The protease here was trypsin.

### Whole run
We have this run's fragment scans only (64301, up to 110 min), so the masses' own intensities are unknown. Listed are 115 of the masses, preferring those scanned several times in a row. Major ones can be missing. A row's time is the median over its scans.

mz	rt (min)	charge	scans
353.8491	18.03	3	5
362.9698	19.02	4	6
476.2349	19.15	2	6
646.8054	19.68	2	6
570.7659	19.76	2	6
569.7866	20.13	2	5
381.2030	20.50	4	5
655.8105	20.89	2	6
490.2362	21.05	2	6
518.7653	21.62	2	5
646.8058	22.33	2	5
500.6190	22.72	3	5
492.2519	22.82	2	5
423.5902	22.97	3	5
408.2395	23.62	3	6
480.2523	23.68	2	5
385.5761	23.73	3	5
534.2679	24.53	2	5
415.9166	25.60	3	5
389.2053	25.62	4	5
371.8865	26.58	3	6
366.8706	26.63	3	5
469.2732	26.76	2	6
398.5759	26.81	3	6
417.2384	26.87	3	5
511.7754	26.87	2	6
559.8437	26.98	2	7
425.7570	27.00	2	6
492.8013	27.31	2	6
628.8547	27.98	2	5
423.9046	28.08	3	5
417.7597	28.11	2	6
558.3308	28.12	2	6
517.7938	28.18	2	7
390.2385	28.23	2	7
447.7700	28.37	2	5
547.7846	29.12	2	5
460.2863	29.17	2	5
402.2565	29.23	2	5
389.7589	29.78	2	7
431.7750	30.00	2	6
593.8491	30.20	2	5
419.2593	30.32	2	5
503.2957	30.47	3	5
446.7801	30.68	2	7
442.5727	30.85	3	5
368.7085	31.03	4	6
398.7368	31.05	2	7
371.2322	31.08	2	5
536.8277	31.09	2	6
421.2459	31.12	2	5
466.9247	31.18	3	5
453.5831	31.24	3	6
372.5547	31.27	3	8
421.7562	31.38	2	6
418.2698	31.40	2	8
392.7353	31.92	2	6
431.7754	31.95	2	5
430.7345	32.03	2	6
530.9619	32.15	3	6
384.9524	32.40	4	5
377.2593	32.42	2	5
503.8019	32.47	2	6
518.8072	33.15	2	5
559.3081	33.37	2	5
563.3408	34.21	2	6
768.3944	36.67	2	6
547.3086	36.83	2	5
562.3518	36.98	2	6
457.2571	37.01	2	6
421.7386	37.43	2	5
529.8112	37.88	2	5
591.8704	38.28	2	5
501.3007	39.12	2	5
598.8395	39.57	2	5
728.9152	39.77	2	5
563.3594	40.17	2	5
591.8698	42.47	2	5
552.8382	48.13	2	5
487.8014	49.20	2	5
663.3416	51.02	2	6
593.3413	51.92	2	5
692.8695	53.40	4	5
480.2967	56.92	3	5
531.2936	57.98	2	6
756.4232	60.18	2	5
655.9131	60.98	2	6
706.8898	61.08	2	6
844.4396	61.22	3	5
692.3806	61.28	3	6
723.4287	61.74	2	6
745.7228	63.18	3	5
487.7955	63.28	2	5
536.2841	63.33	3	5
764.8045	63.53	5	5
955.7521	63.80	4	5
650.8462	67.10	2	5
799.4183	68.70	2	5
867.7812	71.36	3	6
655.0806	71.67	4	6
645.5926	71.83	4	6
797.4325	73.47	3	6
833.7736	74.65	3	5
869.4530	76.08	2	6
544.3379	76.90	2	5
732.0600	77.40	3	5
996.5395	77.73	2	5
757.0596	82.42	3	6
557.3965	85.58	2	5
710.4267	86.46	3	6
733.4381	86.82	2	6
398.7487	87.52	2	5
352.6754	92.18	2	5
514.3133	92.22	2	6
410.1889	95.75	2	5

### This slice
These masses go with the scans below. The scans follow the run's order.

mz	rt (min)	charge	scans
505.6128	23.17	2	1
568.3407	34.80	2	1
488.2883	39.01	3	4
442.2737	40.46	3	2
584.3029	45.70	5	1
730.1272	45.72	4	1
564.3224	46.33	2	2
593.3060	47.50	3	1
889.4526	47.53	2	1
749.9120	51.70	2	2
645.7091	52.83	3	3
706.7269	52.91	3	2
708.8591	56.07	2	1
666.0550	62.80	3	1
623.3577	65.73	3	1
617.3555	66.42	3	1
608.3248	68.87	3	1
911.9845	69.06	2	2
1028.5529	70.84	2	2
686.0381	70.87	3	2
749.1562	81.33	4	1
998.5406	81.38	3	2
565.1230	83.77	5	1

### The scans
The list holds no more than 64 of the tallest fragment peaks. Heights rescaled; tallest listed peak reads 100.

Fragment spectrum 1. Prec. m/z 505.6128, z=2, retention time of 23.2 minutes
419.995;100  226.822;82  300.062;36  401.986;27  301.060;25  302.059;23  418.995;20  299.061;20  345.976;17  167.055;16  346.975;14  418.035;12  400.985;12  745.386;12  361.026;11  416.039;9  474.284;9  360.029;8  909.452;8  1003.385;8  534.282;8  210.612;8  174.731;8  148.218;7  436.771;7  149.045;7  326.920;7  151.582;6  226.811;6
Likeliest peptide: unassigned

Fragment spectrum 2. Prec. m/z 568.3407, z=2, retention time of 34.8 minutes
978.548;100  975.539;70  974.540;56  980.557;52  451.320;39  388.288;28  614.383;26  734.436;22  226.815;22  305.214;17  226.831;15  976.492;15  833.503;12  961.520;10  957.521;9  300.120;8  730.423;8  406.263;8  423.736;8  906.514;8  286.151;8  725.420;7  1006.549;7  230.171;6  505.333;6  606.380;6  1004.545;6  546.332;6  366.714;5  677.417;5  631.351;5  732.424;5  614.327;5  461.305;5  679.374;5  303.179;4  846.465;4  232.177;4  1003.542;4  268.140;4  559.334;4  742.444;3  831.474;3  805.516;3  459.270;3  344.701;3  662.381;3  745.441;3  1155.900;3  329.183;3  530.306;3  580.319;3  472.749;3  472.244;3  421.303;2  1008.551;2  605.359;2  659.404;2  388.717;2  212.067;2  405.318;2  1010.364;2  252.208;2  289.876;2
Likeliest peptide: [TMTpro]-TVTAGVQR 0.90
Fragment ions: 303.179: y2; 459.270: y4; 530.306: y5; 631.351: y6; 730.423: y7; 406.263: b1; 505.333: b2; 606.380: b3; 677.417: b4; 734.436: b5; 833.503: b6; 286.151: y2-17; 614.327: y6-17; 659.404: b4-18; 805.516: a6; 559.334: p-18^2; 305.214: whole tag

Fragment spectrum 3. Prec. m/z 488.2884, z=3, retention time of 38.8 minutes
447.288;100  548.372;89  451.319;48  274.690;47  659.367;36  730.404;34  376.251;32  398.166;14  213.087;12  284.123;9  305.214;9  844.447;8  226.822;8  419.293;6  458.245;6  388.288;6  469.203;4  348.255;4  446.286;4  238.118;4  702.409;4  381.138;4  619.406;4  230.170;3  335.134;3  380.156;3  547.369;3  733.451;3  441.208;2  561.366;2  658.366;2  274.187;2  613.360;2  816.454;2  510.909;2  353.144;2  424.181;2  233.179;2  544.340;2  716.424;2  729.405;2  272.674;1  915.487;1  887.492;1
Likeliest peptide: not identified

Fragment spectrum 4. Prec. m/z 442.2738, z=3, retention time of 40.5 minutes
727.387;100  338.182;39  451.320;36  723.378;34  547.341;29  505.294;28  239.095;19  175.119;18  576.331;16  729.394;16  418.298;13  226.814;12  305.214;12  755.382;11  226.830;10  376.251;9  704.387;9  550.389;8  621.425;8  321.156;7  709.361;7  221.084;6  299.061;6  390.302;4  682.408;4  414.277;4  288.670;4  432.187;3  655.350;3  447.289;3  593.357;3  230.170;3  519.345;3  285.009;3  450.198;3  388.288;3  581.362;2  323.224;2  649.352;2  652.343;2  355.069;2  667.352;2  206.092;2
Likeliest peptide: [TMTpro]-AEAQAVK[TMTpro] 0.99
Fragment ions: 451.320: y1; 550.389: y2; 621.425: y3; 376.251: b1; 505.294: b2; 576.331: b3; 704.387: b4; 305.214: whole tag

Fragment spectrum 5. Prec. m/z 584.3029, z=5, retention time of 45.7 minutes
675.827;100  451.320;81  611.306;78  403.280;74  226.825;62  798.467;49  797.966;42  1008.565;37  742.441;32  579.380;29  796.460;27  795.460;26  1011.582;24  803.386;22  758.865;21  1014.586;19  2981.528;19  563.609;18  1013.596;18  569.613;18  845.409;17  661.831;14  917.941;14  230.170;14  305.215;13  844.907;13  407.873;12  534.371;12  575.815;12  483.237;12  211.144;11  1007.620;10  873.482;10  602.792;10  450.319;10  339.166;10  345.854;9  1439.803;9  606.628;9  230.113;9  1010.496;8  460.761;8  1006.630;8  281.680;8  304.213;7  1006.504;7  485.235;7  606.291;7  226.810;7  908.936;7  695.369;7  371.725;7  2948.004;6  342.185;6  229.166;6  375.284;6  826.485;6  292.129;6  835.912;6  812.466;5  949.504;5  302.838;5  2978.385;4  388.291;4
Likeliest peptide: [TMTpro]-RHGHNEADEPSATQPLMYQK[TMTpro] 0.99
Fragment ions: 451.320: y1; 579.380: y2; 742.441: y3; 371.725: y3^2; 873.482: y4; 1006.504: y15^2; 302.838: b5^3; 345.854: b6^3; 611.306: b8^2; 407.873: b8^3; 675.827: b9^2; 483.237: b10^3; 803.386: b12^2; 569.613: b13^3; 917.941: b14^2; 281.680: y2-17^2; 602.792: b8-17^2; 758.865: b11-18^2; 844.907: b13-18^2; 908.936: b14-18^2; 211.144: internal PL; 230.113: internal TQ; 292.129: internal YQ; 342.185: internal PLM; 485.235: internal PSATQ; 305.215: whole tag; 845.409: b13-18^2 isotope

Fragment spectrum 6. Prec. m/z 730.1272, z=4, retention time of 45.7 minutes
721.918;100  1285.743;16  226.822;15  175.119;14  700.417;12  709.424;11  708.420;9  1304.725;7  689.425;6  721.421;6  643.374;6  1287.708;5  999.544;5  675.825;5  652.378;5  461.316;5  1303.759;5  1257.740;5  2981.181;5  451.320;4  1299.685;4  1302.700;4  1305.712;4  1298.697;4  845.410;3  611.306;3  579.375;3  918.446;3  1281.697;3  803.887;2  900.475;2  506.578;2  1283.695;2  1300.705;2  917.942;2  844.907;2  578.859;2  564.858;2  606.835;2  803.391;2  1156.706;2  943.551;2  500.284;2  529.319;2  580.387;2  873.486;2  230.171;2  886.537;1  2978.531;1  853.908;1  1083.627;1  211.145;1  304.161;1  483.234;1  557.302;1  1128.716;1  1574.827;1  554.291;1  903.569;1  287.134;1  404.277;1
The same neutral mass as scan 5, in a different charge state and at about the same time. Recurring here: scan 5's b8^2, b9^2, b10^3, b12^2, b14^2, y1, y2 and y4.
Likeliest peptide: [TMTpro]-RHGHNEADEPSATQPLMYQK[TMTpro] 0.90
Fragment ions: 451.320: y1; 579.375: y2; 873.486: y4; 1083.627: y6; 461.316: b1; 611.306: b8^2; 675.825: b9^2; 483.234: b10^3; 803.391: b12^2; 853.908: b13^2; 917.942: b14^2; 844.907: b13-18^2; 845.410: b13-17^2; 803.887: b12^2 isotope; 918.446: b14^2 isotope
Another precursor seems to contribute: [TMTpro]-RVEITGPVER/2 at m/z 730.43, with 175.119: y1; 304.161: y2; 500.284: y4; 557.302: y5; 689.425: b3; 900.475: y8; 999.544: y9; 1156.706: b8; 1285.743: b9

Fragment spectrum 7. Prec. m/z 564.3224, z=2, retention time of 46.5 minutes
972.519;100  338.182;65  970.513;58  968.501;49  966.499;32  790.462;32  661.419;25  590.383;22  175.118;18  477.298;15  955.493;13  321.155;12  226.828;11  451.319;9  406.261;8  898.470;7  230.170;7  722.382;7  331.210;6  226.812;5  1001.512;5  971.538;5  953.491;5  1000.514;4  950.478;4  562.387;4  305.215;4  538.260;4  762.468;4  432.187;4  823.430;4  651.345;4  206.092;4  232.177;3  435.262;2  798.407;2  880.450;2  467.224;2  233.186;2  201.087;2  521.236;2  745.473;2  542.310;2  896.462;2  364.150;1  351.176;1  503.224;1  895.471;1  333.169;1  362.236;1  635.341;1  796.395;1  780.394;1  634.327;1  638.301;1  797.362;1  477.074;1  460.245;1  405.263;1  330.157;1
Likeliest peptide: [TMTpro]-TALAQ[Deamidated]YR 0.99
Fragment ions: 175.118: y1; 338.182: y2; 467.224: y3; 538.260: y4; 651.345: y5; 722.382: y6; 406.261: b1; 477.298: b2; 590.383: b3; 661.419: b4; 790.462: b5; 321.155: y2-17; 521.236: y4-17; 562.387: a3; 762.468: a5; 364.150: internal AQ[Deamidated]Y; 305.215: whole tag

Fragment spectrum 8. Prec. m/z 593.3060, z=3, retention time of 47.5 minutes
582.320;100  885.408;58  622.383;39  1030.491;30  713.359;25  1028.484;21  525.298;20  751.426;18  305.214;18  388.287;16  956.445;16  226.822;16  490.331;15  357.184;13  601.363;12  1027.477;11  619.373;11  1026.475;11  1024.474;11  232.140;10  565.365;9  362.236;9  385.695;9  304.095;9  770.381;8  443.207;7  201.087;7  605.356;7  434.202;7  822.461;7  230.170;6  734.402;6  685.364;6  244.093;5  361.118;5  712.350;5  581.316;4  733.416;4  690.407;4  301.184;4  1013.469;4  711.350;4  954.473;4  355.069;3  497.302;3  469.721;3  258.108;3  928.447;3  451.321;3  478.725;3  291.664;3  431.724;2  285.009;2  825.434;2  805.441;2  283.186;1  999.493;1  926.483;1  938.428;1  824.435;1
Likeliest peptide: [TMTpro]-GYGMGDAAEGK[TMTpro]N 0.99
Fragment ions: 565.365: y2; 283.186: y2^2; 622.383: y3; 751.426: y4; 822.461: y5; 362.236: b1; 525.298: b2; 582.320: b3; 713.359: b4; 770.381: b5; 885.408: b6; 956.445: b7; 1027.477: b8; 605.356: y3-17; 733.416: y4-18; 734.402: y4-17; 805.441: y5-17; 938.428: b7-18; 497.302: a2; 685.364: a4; 928.447: a7; 999.493: a8; 201.087: internal AE; 244.093: internal GDA; 258.108: internal DAA; 304.095: internal MGD; 361.118: internal GMGD; 490.331: internal GK[TMTpro]; 601.363: internal EGK[TMTpro]-18; 619.373: internal EGK[TMTpro]; 690.407: internal AEGK[TMTpro]; 305.214: whole tag

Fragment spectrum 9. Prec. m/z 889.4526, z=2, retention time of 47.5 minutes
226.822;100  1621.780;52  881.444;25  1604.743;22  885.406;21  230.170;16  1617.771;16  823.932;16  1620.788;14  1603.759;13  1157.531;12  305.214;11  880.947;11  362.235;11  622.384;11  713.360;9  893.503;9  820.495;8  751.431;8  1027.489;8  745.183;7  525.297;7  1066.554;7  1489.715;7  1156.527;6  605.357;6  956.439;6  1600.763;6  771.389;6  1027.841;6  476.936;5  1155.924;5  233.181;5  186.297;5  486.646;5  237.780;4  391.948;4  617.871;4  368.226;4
Same neutral mass as scan 8, at another charge and at about the same time. Recurring here: scan 8's b1, b2, b4, b6, b7, b8, y3 and y4.
Likeliest peptide: [TMTpro]-GYGMGDAAEGK[TMTpro]N 0.99
Fragment ions: 622.384: y3; 751.431: y4; 893.503: y6; 362.235: b1; 525.297: b2; 713.360: b4; 885.406: b6; 956.439: b7; 1027.489: b8; 1156.527: b9; 605.357: y3-17; 880.947: p-17^2; 305.214: whole tag

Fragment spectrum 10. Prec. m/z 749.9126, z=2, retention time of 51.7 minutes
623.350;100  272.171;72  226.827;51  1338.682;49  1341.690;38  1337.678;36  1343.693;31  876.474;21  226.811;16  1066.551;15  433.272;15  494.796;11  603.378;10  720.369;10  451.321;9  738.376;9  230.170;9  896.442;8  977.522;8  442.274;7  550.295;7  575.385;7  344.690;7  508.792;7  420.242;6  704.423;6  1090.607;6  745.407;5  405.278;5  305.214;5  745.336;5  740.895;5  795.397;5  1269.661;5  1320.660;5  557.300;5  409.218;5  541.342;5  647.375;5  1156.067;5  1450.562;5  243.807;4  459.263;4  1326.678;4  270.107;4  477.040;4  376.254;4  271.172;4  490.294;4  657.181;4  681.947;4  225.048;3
Likeliest peptide: [TMTpro]-QGITGN[Deamidated]TLYAR 0.99
Fragment ions: 409.218: y3; 623.350: y5; 738.376: y6; 795.397: y7; 896.442: y8; 1066.551: y10; 433.272: b1; 490.294: b2; 603.378: b3; 704.423: b4; 876.474: b6; 977.522: b7; 1090.607: b8; 720.369: y6-18; 405.278: a1; 575.385: a3; 305.214: whole tag

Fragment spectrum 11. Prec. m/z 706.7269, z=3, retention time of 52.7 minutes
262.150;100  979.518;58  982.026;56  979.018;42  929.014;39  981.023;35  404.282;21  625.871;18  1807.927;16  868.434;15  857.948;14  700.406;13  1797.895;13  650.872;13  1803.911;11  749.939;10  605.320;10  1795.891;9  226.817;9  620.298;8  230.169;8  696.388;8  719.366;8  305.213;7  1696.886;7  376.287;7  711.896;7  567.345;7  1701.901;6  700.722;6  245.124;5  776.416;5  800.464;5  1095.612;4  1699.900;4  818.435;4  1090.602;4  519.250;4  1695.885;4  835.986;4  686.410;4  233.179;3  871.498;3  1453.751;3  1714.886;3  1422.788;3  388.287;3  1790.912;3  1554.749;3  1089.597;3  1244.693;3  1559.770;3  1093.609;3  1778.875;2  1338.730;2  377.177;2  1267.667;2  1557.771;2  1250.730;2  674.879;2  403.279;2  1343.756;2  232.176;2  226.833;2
Likeliest peptide: [TMTpro]-VYEGDK[TMTpro]VVTAADSR 0.99
Fragment ions: 262.150: y2; 377.177: y3; 519.250: y5; 620.298: y6; 719.366: y7; 818.435: y8; 1250.730: y9; 625.871: y9^2; 1422.788: y11; 711.896: y11^2; 776.416: y12^2; 1714.886: y13; 857.948: y13^2; 404.282: b1; 567.345: b2; 696.388: b3; 868.434: b5; 650.872: b6^2; 700.406: b7^2; 749.939: b8^2; 800.464: b9^2; 835.986: b10^2; 871.498: b11^2; 929.014: b12^2; 245.124: y2-17; 1696.886: y13-18; 376.287: a1; 700.722: p-18^3; 305.213: whole tag

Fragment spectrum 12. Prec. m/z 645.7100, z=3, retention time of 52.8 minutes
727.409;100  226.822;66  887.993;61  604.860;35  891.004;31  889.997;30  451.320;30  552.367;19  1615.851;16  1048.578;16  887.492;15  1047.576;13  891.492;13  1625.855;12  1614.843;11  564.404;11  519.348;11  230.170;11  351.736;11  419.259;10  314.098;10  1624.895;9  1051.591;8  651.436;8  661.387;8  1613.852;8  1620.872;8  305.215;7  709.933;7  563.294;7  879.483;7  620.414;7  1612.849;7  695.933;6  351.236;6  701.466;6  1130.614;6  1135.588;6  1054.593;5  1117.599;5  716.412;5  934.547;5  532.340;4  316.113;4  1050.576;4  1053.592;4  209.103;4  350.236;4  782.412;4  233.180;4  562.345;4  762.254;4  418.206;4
Likeliest peptide: [TMTpro]-NLQ[Deamidated]K[TMTpro]DPIVQDR 0.98
Fragment ions: 418.206: y3; 727.409: y6; 419.259: b1; 532.340: b2; 661.387: b3; 604.860: b5^2; 709.933: b7^2; 305.215: whole tag

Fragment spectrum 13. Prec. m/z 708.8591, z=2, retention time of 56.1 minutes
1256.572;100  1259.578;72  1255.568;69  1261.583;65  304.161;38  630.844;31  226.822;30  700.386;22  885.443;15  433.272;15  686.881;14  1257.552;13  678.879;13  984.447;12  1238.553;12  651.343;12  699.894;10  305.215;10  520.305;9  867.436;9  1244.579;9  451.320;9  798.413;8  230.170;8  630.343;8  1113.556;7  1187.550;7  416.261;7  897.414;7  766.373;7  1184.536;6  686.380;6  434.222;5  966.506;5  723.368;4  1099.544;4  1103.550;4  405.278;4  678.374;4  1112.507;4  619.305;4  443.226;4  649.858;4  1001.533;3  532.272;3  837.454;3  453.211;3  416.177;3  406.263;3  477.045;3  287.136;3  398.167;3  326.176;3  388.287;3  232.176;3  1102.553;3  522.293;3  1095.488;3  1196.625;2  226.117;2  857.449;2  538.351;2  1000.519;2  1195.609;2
Likeliest peptide: [TMTpro]-QSMFSVEER 0.99
Fragment ions: 304.161: y2; 532.272: y4; 619.305: y5; 766.373: y6; 897.414: y7; 984.447: y8; 433.272: b1; 520.305: b2; 651.343: b3; 798.413: b4; 885.443: b5; 1113.556: b7; 287.136: y2-17; 416.177: y3-17; 867.436: b5-18; 966.506: b6-18; 405.278: a1; 857.449: a5; 305.215: whole tag

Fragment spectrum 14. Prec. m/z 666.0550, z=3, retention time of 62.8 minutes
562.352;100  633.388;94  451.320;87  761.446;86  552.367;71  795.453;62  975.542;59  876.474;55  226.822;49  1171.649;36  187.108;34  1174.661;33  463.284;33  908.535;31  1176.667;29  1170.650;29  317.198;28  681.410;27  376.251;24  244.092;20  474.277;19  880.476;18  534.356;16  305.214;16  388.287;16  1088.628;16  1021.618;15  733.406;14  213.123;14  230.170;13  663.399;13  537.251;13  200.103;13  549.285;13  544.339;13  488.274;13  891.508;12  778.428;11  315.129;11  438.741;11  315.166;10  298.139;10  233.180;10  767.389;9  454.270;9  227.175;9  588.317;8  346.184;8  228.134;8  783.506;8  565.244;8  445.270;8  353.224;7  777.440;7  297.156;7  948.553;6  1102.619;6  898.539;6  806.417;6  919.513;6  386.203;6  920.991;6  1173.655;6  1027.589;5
Likeliest peptide: [TMTpro]-ASVAQN[Deamidated]VILNETK[TMTpro] 0.98
Fragment ions: 451.320: y1; 552.367: y2; 681.410: y3; 795.453: y4; 908.535: y5; 1021.618: y6; 376.251: b1; 463.284: b2; 562.352: b3; 633.388: b4; 761.446: b5; 876.474: b6; 975.542: b7; 1088.628: b8; 663.399: y3-18; 777.440: y4-18; 778.428: y4-17; 891.508: y5-17; 445.270: b2-18; 544.339: b3-18; 534.356: a3; 187.108: internal SV; 200.103: internal AQ; 227.175: internal IL; 228.134: internal LN; 244.092: internal QN[Deamidated]; 315.129: internal AQN[Deamidated]; 386.203: internal SVAQ; 305.214: whole tag

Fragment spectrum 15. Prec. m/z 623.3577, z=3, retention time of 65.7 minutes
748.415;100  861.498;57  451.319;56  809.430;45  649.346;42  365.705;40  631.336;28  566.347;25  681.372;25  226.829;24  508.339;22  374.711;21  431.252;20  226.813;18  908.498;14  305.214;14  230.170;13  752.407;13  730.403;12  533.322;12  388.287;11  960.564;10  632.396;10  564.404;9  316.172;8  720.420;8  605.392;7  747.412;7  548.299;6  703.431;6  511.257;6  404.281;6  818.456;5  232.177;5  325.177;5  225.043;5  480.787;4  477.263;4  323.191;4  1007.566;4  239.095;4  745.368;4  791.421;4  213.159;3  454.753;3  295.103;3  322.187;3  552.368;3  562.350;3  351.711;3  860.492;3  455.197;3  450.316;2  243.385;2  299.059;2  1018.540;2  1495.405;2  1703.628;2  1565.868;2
Likeliest peptide: [TMTpro]-GDATVLVVGADDK[TMTpro] 0.99
Fragment ions: 451.319: y1; 566.347: y2; 681.372: y3; 752.407: y4; 809.430: y5; 908.498: y6; 454.753: y6^2; 1007.566: y7; 477.263: b2; 548.299: b3; 649.346: b4; 748.415: b5; 861.498: b6; 960.564: b7; 791.421: y5-18; 631.336: b4-18; 730.403: b5-18; 720.420: a5; 213.159: internal VL; 305.214: whole tag

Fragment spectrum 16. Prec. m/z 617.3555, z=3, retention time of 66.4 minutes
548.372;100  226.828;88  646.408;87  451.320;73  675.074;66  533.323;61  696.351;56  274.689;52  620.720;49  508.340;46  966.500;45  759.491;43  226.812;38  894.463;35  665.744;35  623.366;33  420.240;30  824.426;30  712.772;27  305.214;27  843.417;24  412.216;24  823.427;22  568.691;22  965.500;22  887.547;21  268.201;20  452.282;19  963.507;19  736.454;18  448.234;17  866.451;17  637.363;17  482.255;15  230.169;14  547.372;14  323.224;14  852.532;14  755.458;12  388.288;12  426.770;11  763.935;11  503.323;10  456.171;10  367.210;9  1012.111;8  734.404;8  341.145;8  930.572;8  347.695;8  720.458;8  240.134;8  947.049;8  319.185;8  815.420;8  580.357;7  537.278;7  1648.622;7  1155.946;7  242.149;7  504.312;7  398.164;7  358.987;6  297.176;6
Likeliest peptide: [TMTpro]-DLILQPDQDGK[TMTpro] 0.99
Fragment ions: 451.320: y1; 508.340: y2; 623.366: y3; 866.451: y5; 963.507: y6; 482.255: y6^2; 420.240: b1; 533.323: b2; 646.408: b3; 759.491: b4; 887.547: b5; 734.404: y4-17; 367.210: y4-18^2; 537.278: y7-18^2; 341.145: internal QPD; 452.282: internal ILQP; 456.171: internal PDQD; 305.214: whole tag

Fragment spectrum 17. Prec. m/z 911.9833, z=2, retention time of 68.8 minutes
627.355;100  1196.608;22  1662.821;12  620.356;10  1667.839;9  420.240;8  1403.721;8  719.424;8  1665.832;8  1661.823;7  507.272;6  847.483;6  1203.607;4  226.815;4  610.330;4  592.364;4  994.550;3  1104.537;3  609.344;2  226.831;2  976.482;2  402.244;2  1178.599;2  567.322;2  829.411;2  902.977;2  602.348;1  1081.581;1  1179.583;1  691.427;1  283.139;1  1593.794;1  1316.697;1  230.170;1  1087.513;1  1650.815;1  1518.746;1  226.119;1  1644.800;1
Likeliest peptide: [TMTpro]-DSIVQFSDPQGLGR 0.99
Fragment ions: 402.244: y4; 627.355: y6; 829.411: y8; 976.482: y9; 1104.537: y10; 1203.607: y11; 1316.697: y12; 1403.721: y13; 420.240: b1; 507.272: b2; 620.356: b3; 719.424: b4; 847.483: b5; 994.550: b6; 1081.581: b7; 1196.608: b8; 610.330: y6-17; 1087.513: y10-17; 602.348: b3-18; 1178.599: b8-18; 1179.583: b8-17; 592.364: a3; 691.427: a4; 902.977: p-18^2; 226.119: internal PQ; 283.139: internal PQG

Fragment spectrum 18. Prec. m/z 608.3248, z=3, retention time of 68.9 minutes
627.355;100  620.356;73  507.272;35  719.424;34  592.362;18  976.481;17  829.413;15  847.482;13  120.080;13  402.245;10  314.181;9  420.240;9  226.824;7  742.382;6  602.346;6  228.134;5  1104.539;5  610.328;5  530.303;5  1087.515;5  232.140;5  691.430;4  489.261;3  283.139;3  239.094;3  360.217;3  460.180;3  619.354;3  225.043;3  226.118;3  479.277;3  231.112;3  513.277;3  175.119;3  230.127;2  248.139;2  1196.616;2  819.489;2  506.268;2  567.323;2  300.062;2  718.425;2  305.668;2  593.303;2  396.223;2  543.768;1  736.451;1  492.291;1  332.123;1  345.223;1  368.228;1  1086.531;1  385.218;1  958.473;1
Same neutral mass as scan 17, in a different charge state and at about the same time. Shared peaks include that scan's b4, b5, b8, y4, y6, y8, y9 and y10.
Likeliest peptide: [TMTpro]-DSIVQFSDPQGLGR 0.99
Fragment ions: 175.119: y1; 232.140: y2; 345.223: y3; 402.245: y4; 530.303: y5; 627.355: y6; 314.181: y6^2; 742.382: y7; 829.413: y8; 976.481: y9; 1104.539: y10; 420.240: b1; 507.272: b2; 620.356: b3; 719.424: b4; 847.482: b5; 1196.616: b8; 385.218: y4-17; 513.277: y5-17; 610.328: y6-17; 305.668: y6-17^2; 958.473: y9-18; 1086.531: y10-18; 1087.515: y10-17; 543.768: y10-18^2; 593.303: y11-18^2; 489.261: b2-18; 602.346: b3-18; 479.277: a2; 592.362: a3; 691.430: a4; 819.489: a5; 226.118: internal PQ; 228.134: internal VQ; 283.139: internal PQG; 396.223: internal PQGL; 120.080: F immonium

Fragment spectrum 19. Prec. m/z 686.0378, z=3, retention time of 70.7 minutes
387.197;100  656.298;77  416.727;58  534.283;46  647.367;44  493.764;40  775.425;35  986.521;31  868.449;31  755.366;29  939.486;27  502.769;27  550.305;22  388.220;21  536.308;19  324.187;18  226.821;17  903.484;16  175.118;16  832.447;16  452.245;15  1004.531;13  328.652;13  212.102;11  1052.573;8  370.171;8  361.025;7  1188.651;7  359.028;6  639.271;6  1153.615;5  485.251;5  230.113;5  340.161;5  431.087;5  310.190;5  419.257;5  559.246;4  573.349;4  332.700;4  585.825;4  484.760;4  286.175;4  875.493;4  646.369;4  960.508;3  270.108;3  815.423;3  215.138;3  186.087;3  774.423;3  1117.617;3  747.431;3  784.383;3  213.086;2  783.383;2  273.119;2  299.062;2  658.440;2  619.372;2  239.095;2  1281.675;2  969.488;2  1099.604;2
Likeliest peptide: [TMTpro]-NDLQGATLAIVPGDPDR 0.99
Fragment ions: 175.118: y1; 387.197: y3; 559.246: y5; 656.298: y6; 328.652: y6^2; 755.366: y7; 868.449: y8; 939.486: y9; 1052.573: y10; 1153.615: y11; 1281.675: y13; 419.257: b1; 534.283: b2; 647.367: b3; 775.425: b4; 832.447: b5; 903.484: b6; 1004.531: b7; 1117.617: b8; 1188.651: b9; 273.119: y2-17; 370.171: y3-17; 639.271: y6-17; 815.423: b5-17; 986.521: b7-18; 1099.604: b8-18; 619.372: a3; 747.431: a4; 875.493: a6; 186.087: internal QG; 212.102: internal GAT-18; 213.086: internal DP; 215.138: internal TL; 230.113: internal GAT; 270.108: internal PGD; 286.175: internal ATL

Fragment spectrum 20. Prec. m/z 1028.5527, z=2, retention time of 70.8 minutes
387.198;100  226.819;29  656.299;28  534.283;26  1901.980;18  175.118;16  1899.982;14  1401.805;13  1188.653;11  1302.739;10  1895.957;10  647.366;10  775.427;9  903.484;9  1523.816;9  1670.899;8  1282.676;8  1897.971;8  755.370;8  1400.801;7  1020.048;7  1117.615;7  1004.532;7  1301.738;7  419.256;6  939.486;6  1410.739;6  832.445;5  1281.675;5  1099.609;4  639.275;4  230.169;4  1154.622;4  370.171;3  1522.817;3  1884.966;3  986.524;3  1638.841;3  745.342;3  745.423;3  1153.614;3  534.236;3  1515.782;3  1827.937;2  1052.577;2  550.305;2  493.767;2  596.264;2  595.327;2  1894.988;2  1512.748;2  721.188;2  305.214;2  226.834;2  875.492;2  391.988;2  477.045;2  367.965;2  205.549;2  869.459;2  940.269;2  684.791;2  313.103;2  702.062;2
Same neutral mass as scan 19, in a different charge state and at about the same time. Recurring here: scan 19's y1, y3, y6, y7, y9, y10, y11 and y13.
Likeliest peptide: [TMTpro]-NDLQGATLAIVPGDPDR 0.99
Fragment ions: 175.118: y1; 387.198: y3; 656.299: y6; 755.370: y7; 939.486: y9; 1052.577: y10; 1153.614: y11; 1281.675: y13; 1522.817: y15; 419.256: b1; 534.283: b2; 647.366: b3; 775.427: b4; 832.445: b5; 903.484: b6; 1004.532: b7; 1117.615: b8; 1188.653: b9; 1301.738: b10; 1400.801: b11; 370.171: y3-17; 639.275: y6-17; 986.524: b7-18; 1099.609: b8-18; 875.492: a6; 305.214: whole tag; 1154.622: y11 isotope; 1302.739: b10 isotope; 1401.805: b11 isotope

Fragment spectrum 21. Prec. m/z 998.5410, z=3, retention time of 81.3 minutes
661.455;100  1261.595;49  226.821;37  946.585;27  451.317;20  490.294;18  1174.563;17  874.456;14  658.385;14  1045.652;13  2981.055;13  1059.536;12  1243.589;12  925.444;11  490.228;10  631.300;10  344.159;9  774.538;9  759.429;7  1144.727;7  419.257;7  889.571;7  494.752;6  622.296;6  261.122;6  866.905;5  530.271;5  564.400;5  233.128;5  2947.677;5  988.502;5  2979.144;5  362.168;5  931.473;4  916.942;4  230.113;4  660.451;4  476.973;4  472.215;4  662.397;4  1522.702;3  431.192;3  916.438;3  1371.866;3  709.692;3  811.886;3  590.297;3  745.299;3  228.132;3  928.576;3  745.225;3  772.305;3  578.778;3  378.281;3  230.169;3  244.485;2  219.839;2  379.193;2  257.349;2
Likeliest peptide: [TMTpro]-NAPATN[Deamidated]GGADSPYTQVVVGDIPLK[TMTpro] 0.99
Fragment ions: 451.317: y1; 564.400: y2; 661.455: y3; 774.538: y4; 889.571: y5; 946.585: y6; 1045.652: y7; 1144.727: y8; 1371.866: y10; 419.257: b1; 490.294: b2; 658.385: b4; 759.429: b5; 874.456: b6; 931.473: b7; 988.502: b8; 1059.536: b9; 1174.563: b10; 1261.595: b11; 928.576: y6-18; 1243.589: b11-18; 228.132: internal QV; 230.113: internal TQ; 233.128: internal PY-28; 261.122: internal PY; 344.159: internal PYT-18; 362.168: internal PYT; 490.228: internal PYTQ

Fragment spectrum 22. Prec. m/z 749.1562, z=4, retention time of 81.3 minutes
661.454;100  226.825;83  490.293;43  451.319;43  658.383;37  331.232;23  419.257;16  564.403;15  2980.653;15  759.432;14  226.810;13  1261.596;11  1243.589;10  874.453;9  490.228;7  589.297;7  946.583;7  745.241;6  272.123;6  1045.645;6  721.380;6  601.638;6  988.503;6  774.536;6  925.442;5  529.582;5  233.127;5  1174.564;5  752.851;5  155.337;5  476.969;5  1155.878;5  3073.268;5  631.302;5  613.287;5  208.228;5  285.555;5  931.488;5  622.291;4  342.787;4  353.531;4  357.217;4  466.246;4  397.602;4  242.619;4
Same neutral mass as scan 21, in a different charge state and at about the same time. Recurring here: that scan's b10, b11, y1, y2, y3, y4, y6 and y7.
Likeliest peptide: [TMTpro]-NAPATN[Deamidated]GGADSPYTQVVVGDIPLK[TMTpro] 0.99
Fragment ions: 451.319: y1; 564.403: y2; 661.454: y3; 331.232: y3^2; 774.536: y4; 946.583: y6; 1045.645: y7; 419.257: b1; 490.293: b2; 658.383: b4; 759.432: b5; 874.453: b6; 931.488: b7; 988.503: b8; 1174.564: b10; 1261.596: b11; 1243.589: b11-18; 272.123: internal VGD; 490.228: internal PYTQ; 589.297: internal PYTQV

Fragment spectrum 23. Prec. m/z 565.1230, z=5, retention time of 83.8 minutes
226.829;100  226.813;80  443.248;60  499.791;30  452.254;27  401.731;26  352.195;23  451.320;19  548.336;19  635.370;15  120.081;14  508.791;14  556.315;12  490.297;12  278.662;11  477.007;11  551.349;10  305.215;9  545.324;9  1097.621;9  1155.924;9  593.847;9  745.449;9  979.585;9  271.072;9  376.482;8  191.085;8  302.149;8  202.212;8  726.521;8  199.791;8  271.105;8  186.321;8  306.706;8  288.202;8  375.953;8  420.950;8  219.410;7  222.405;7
Likeliest peptide: [TMTpro]-NHFVTILGTIQGEQPGFINK[TMTpro] 0.90
Fragment ions: 451.320: y1; 979.585: y6; 490.297: y6^2; 556.315: b2; 278.662: b2^2; 352.195: b3^2; 401.731: b4^2; 452.254: b5^2; 508.791: b6^2; 593.847: b8^2; 548.336: y2-17; 443.248: b5-18^2; 499.791: b6-18^2; 635.370: b9-18^2; 302.149: internal PGF; 120.081: F immonium; 305.215: whole tag

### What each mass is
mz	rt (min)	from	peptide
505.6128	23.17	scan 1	unknown
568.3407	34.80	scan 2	[TMTpro]-TVTAGVQR
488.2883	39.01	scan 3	unknown
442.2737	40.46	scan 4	[TMTpro]-AEAQAVK[TMTpro]
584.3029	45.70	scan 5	[TMTpro]-RHGHNEADEPSATQPLMYQK[TMTpro]
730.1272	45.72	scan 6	[TMTpro]-RHGHNEADEPSATQPLMYQK[TMTpro]
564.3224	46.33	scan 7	[TMTpro]-TALAQ[Deamidated]YR
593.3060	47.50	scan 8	[TMTpro]-GYGMGDAAEGK[TMTpro]N
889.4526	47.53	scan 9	[TMTpro]-GYGMGDAAEGK[TMTpro]N
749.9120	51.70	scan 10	[TMTpro]-QGITGN[Deamidated]TLYAR
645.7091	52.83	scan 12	[TMTpro]-NLQ[Deamidated]K[TMTpro]DPIVQDR
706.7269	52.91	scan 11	[TMTpro]-VYEGDK[TMTpro]VVTAADSR
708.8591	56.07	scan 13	[TMTpro]-QSMFSVEER
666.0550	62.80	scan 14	[TMTpro]-ASVAQN[Deamidated]VILNETK[TMTpro]
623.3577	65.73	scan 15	[TMTpro]-GDATVLVVGADDK[TMTpro]
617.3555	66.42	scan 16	[TMTpro]-DLILQPDQDGK[TMTpro]
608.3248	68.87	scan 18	[TMTpro]-DSIVQFSDPQGLGR
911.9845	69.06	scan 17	[TMTpro]-DSIVQFSDPQGLGR
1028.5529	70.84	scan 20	[TMTpro]-NDLQGATLAIVPGDPDR
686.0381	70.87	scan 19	[TMTpro]-NDLQGATLAIVPGDPDR
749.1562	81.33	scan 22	[TMTpro]-NAPATN[Deamidated]GGADSPYTQVVVGDIPLK[TMTpro]
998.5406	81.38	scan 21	[TMTpro]-NAPATN[Deamidated]GGADSPYTQVVVGDIPLK[TMTpro]
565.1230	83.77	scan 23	[TMTpro]-NHFVTILGTIQGEQPGFINK[TMTpro]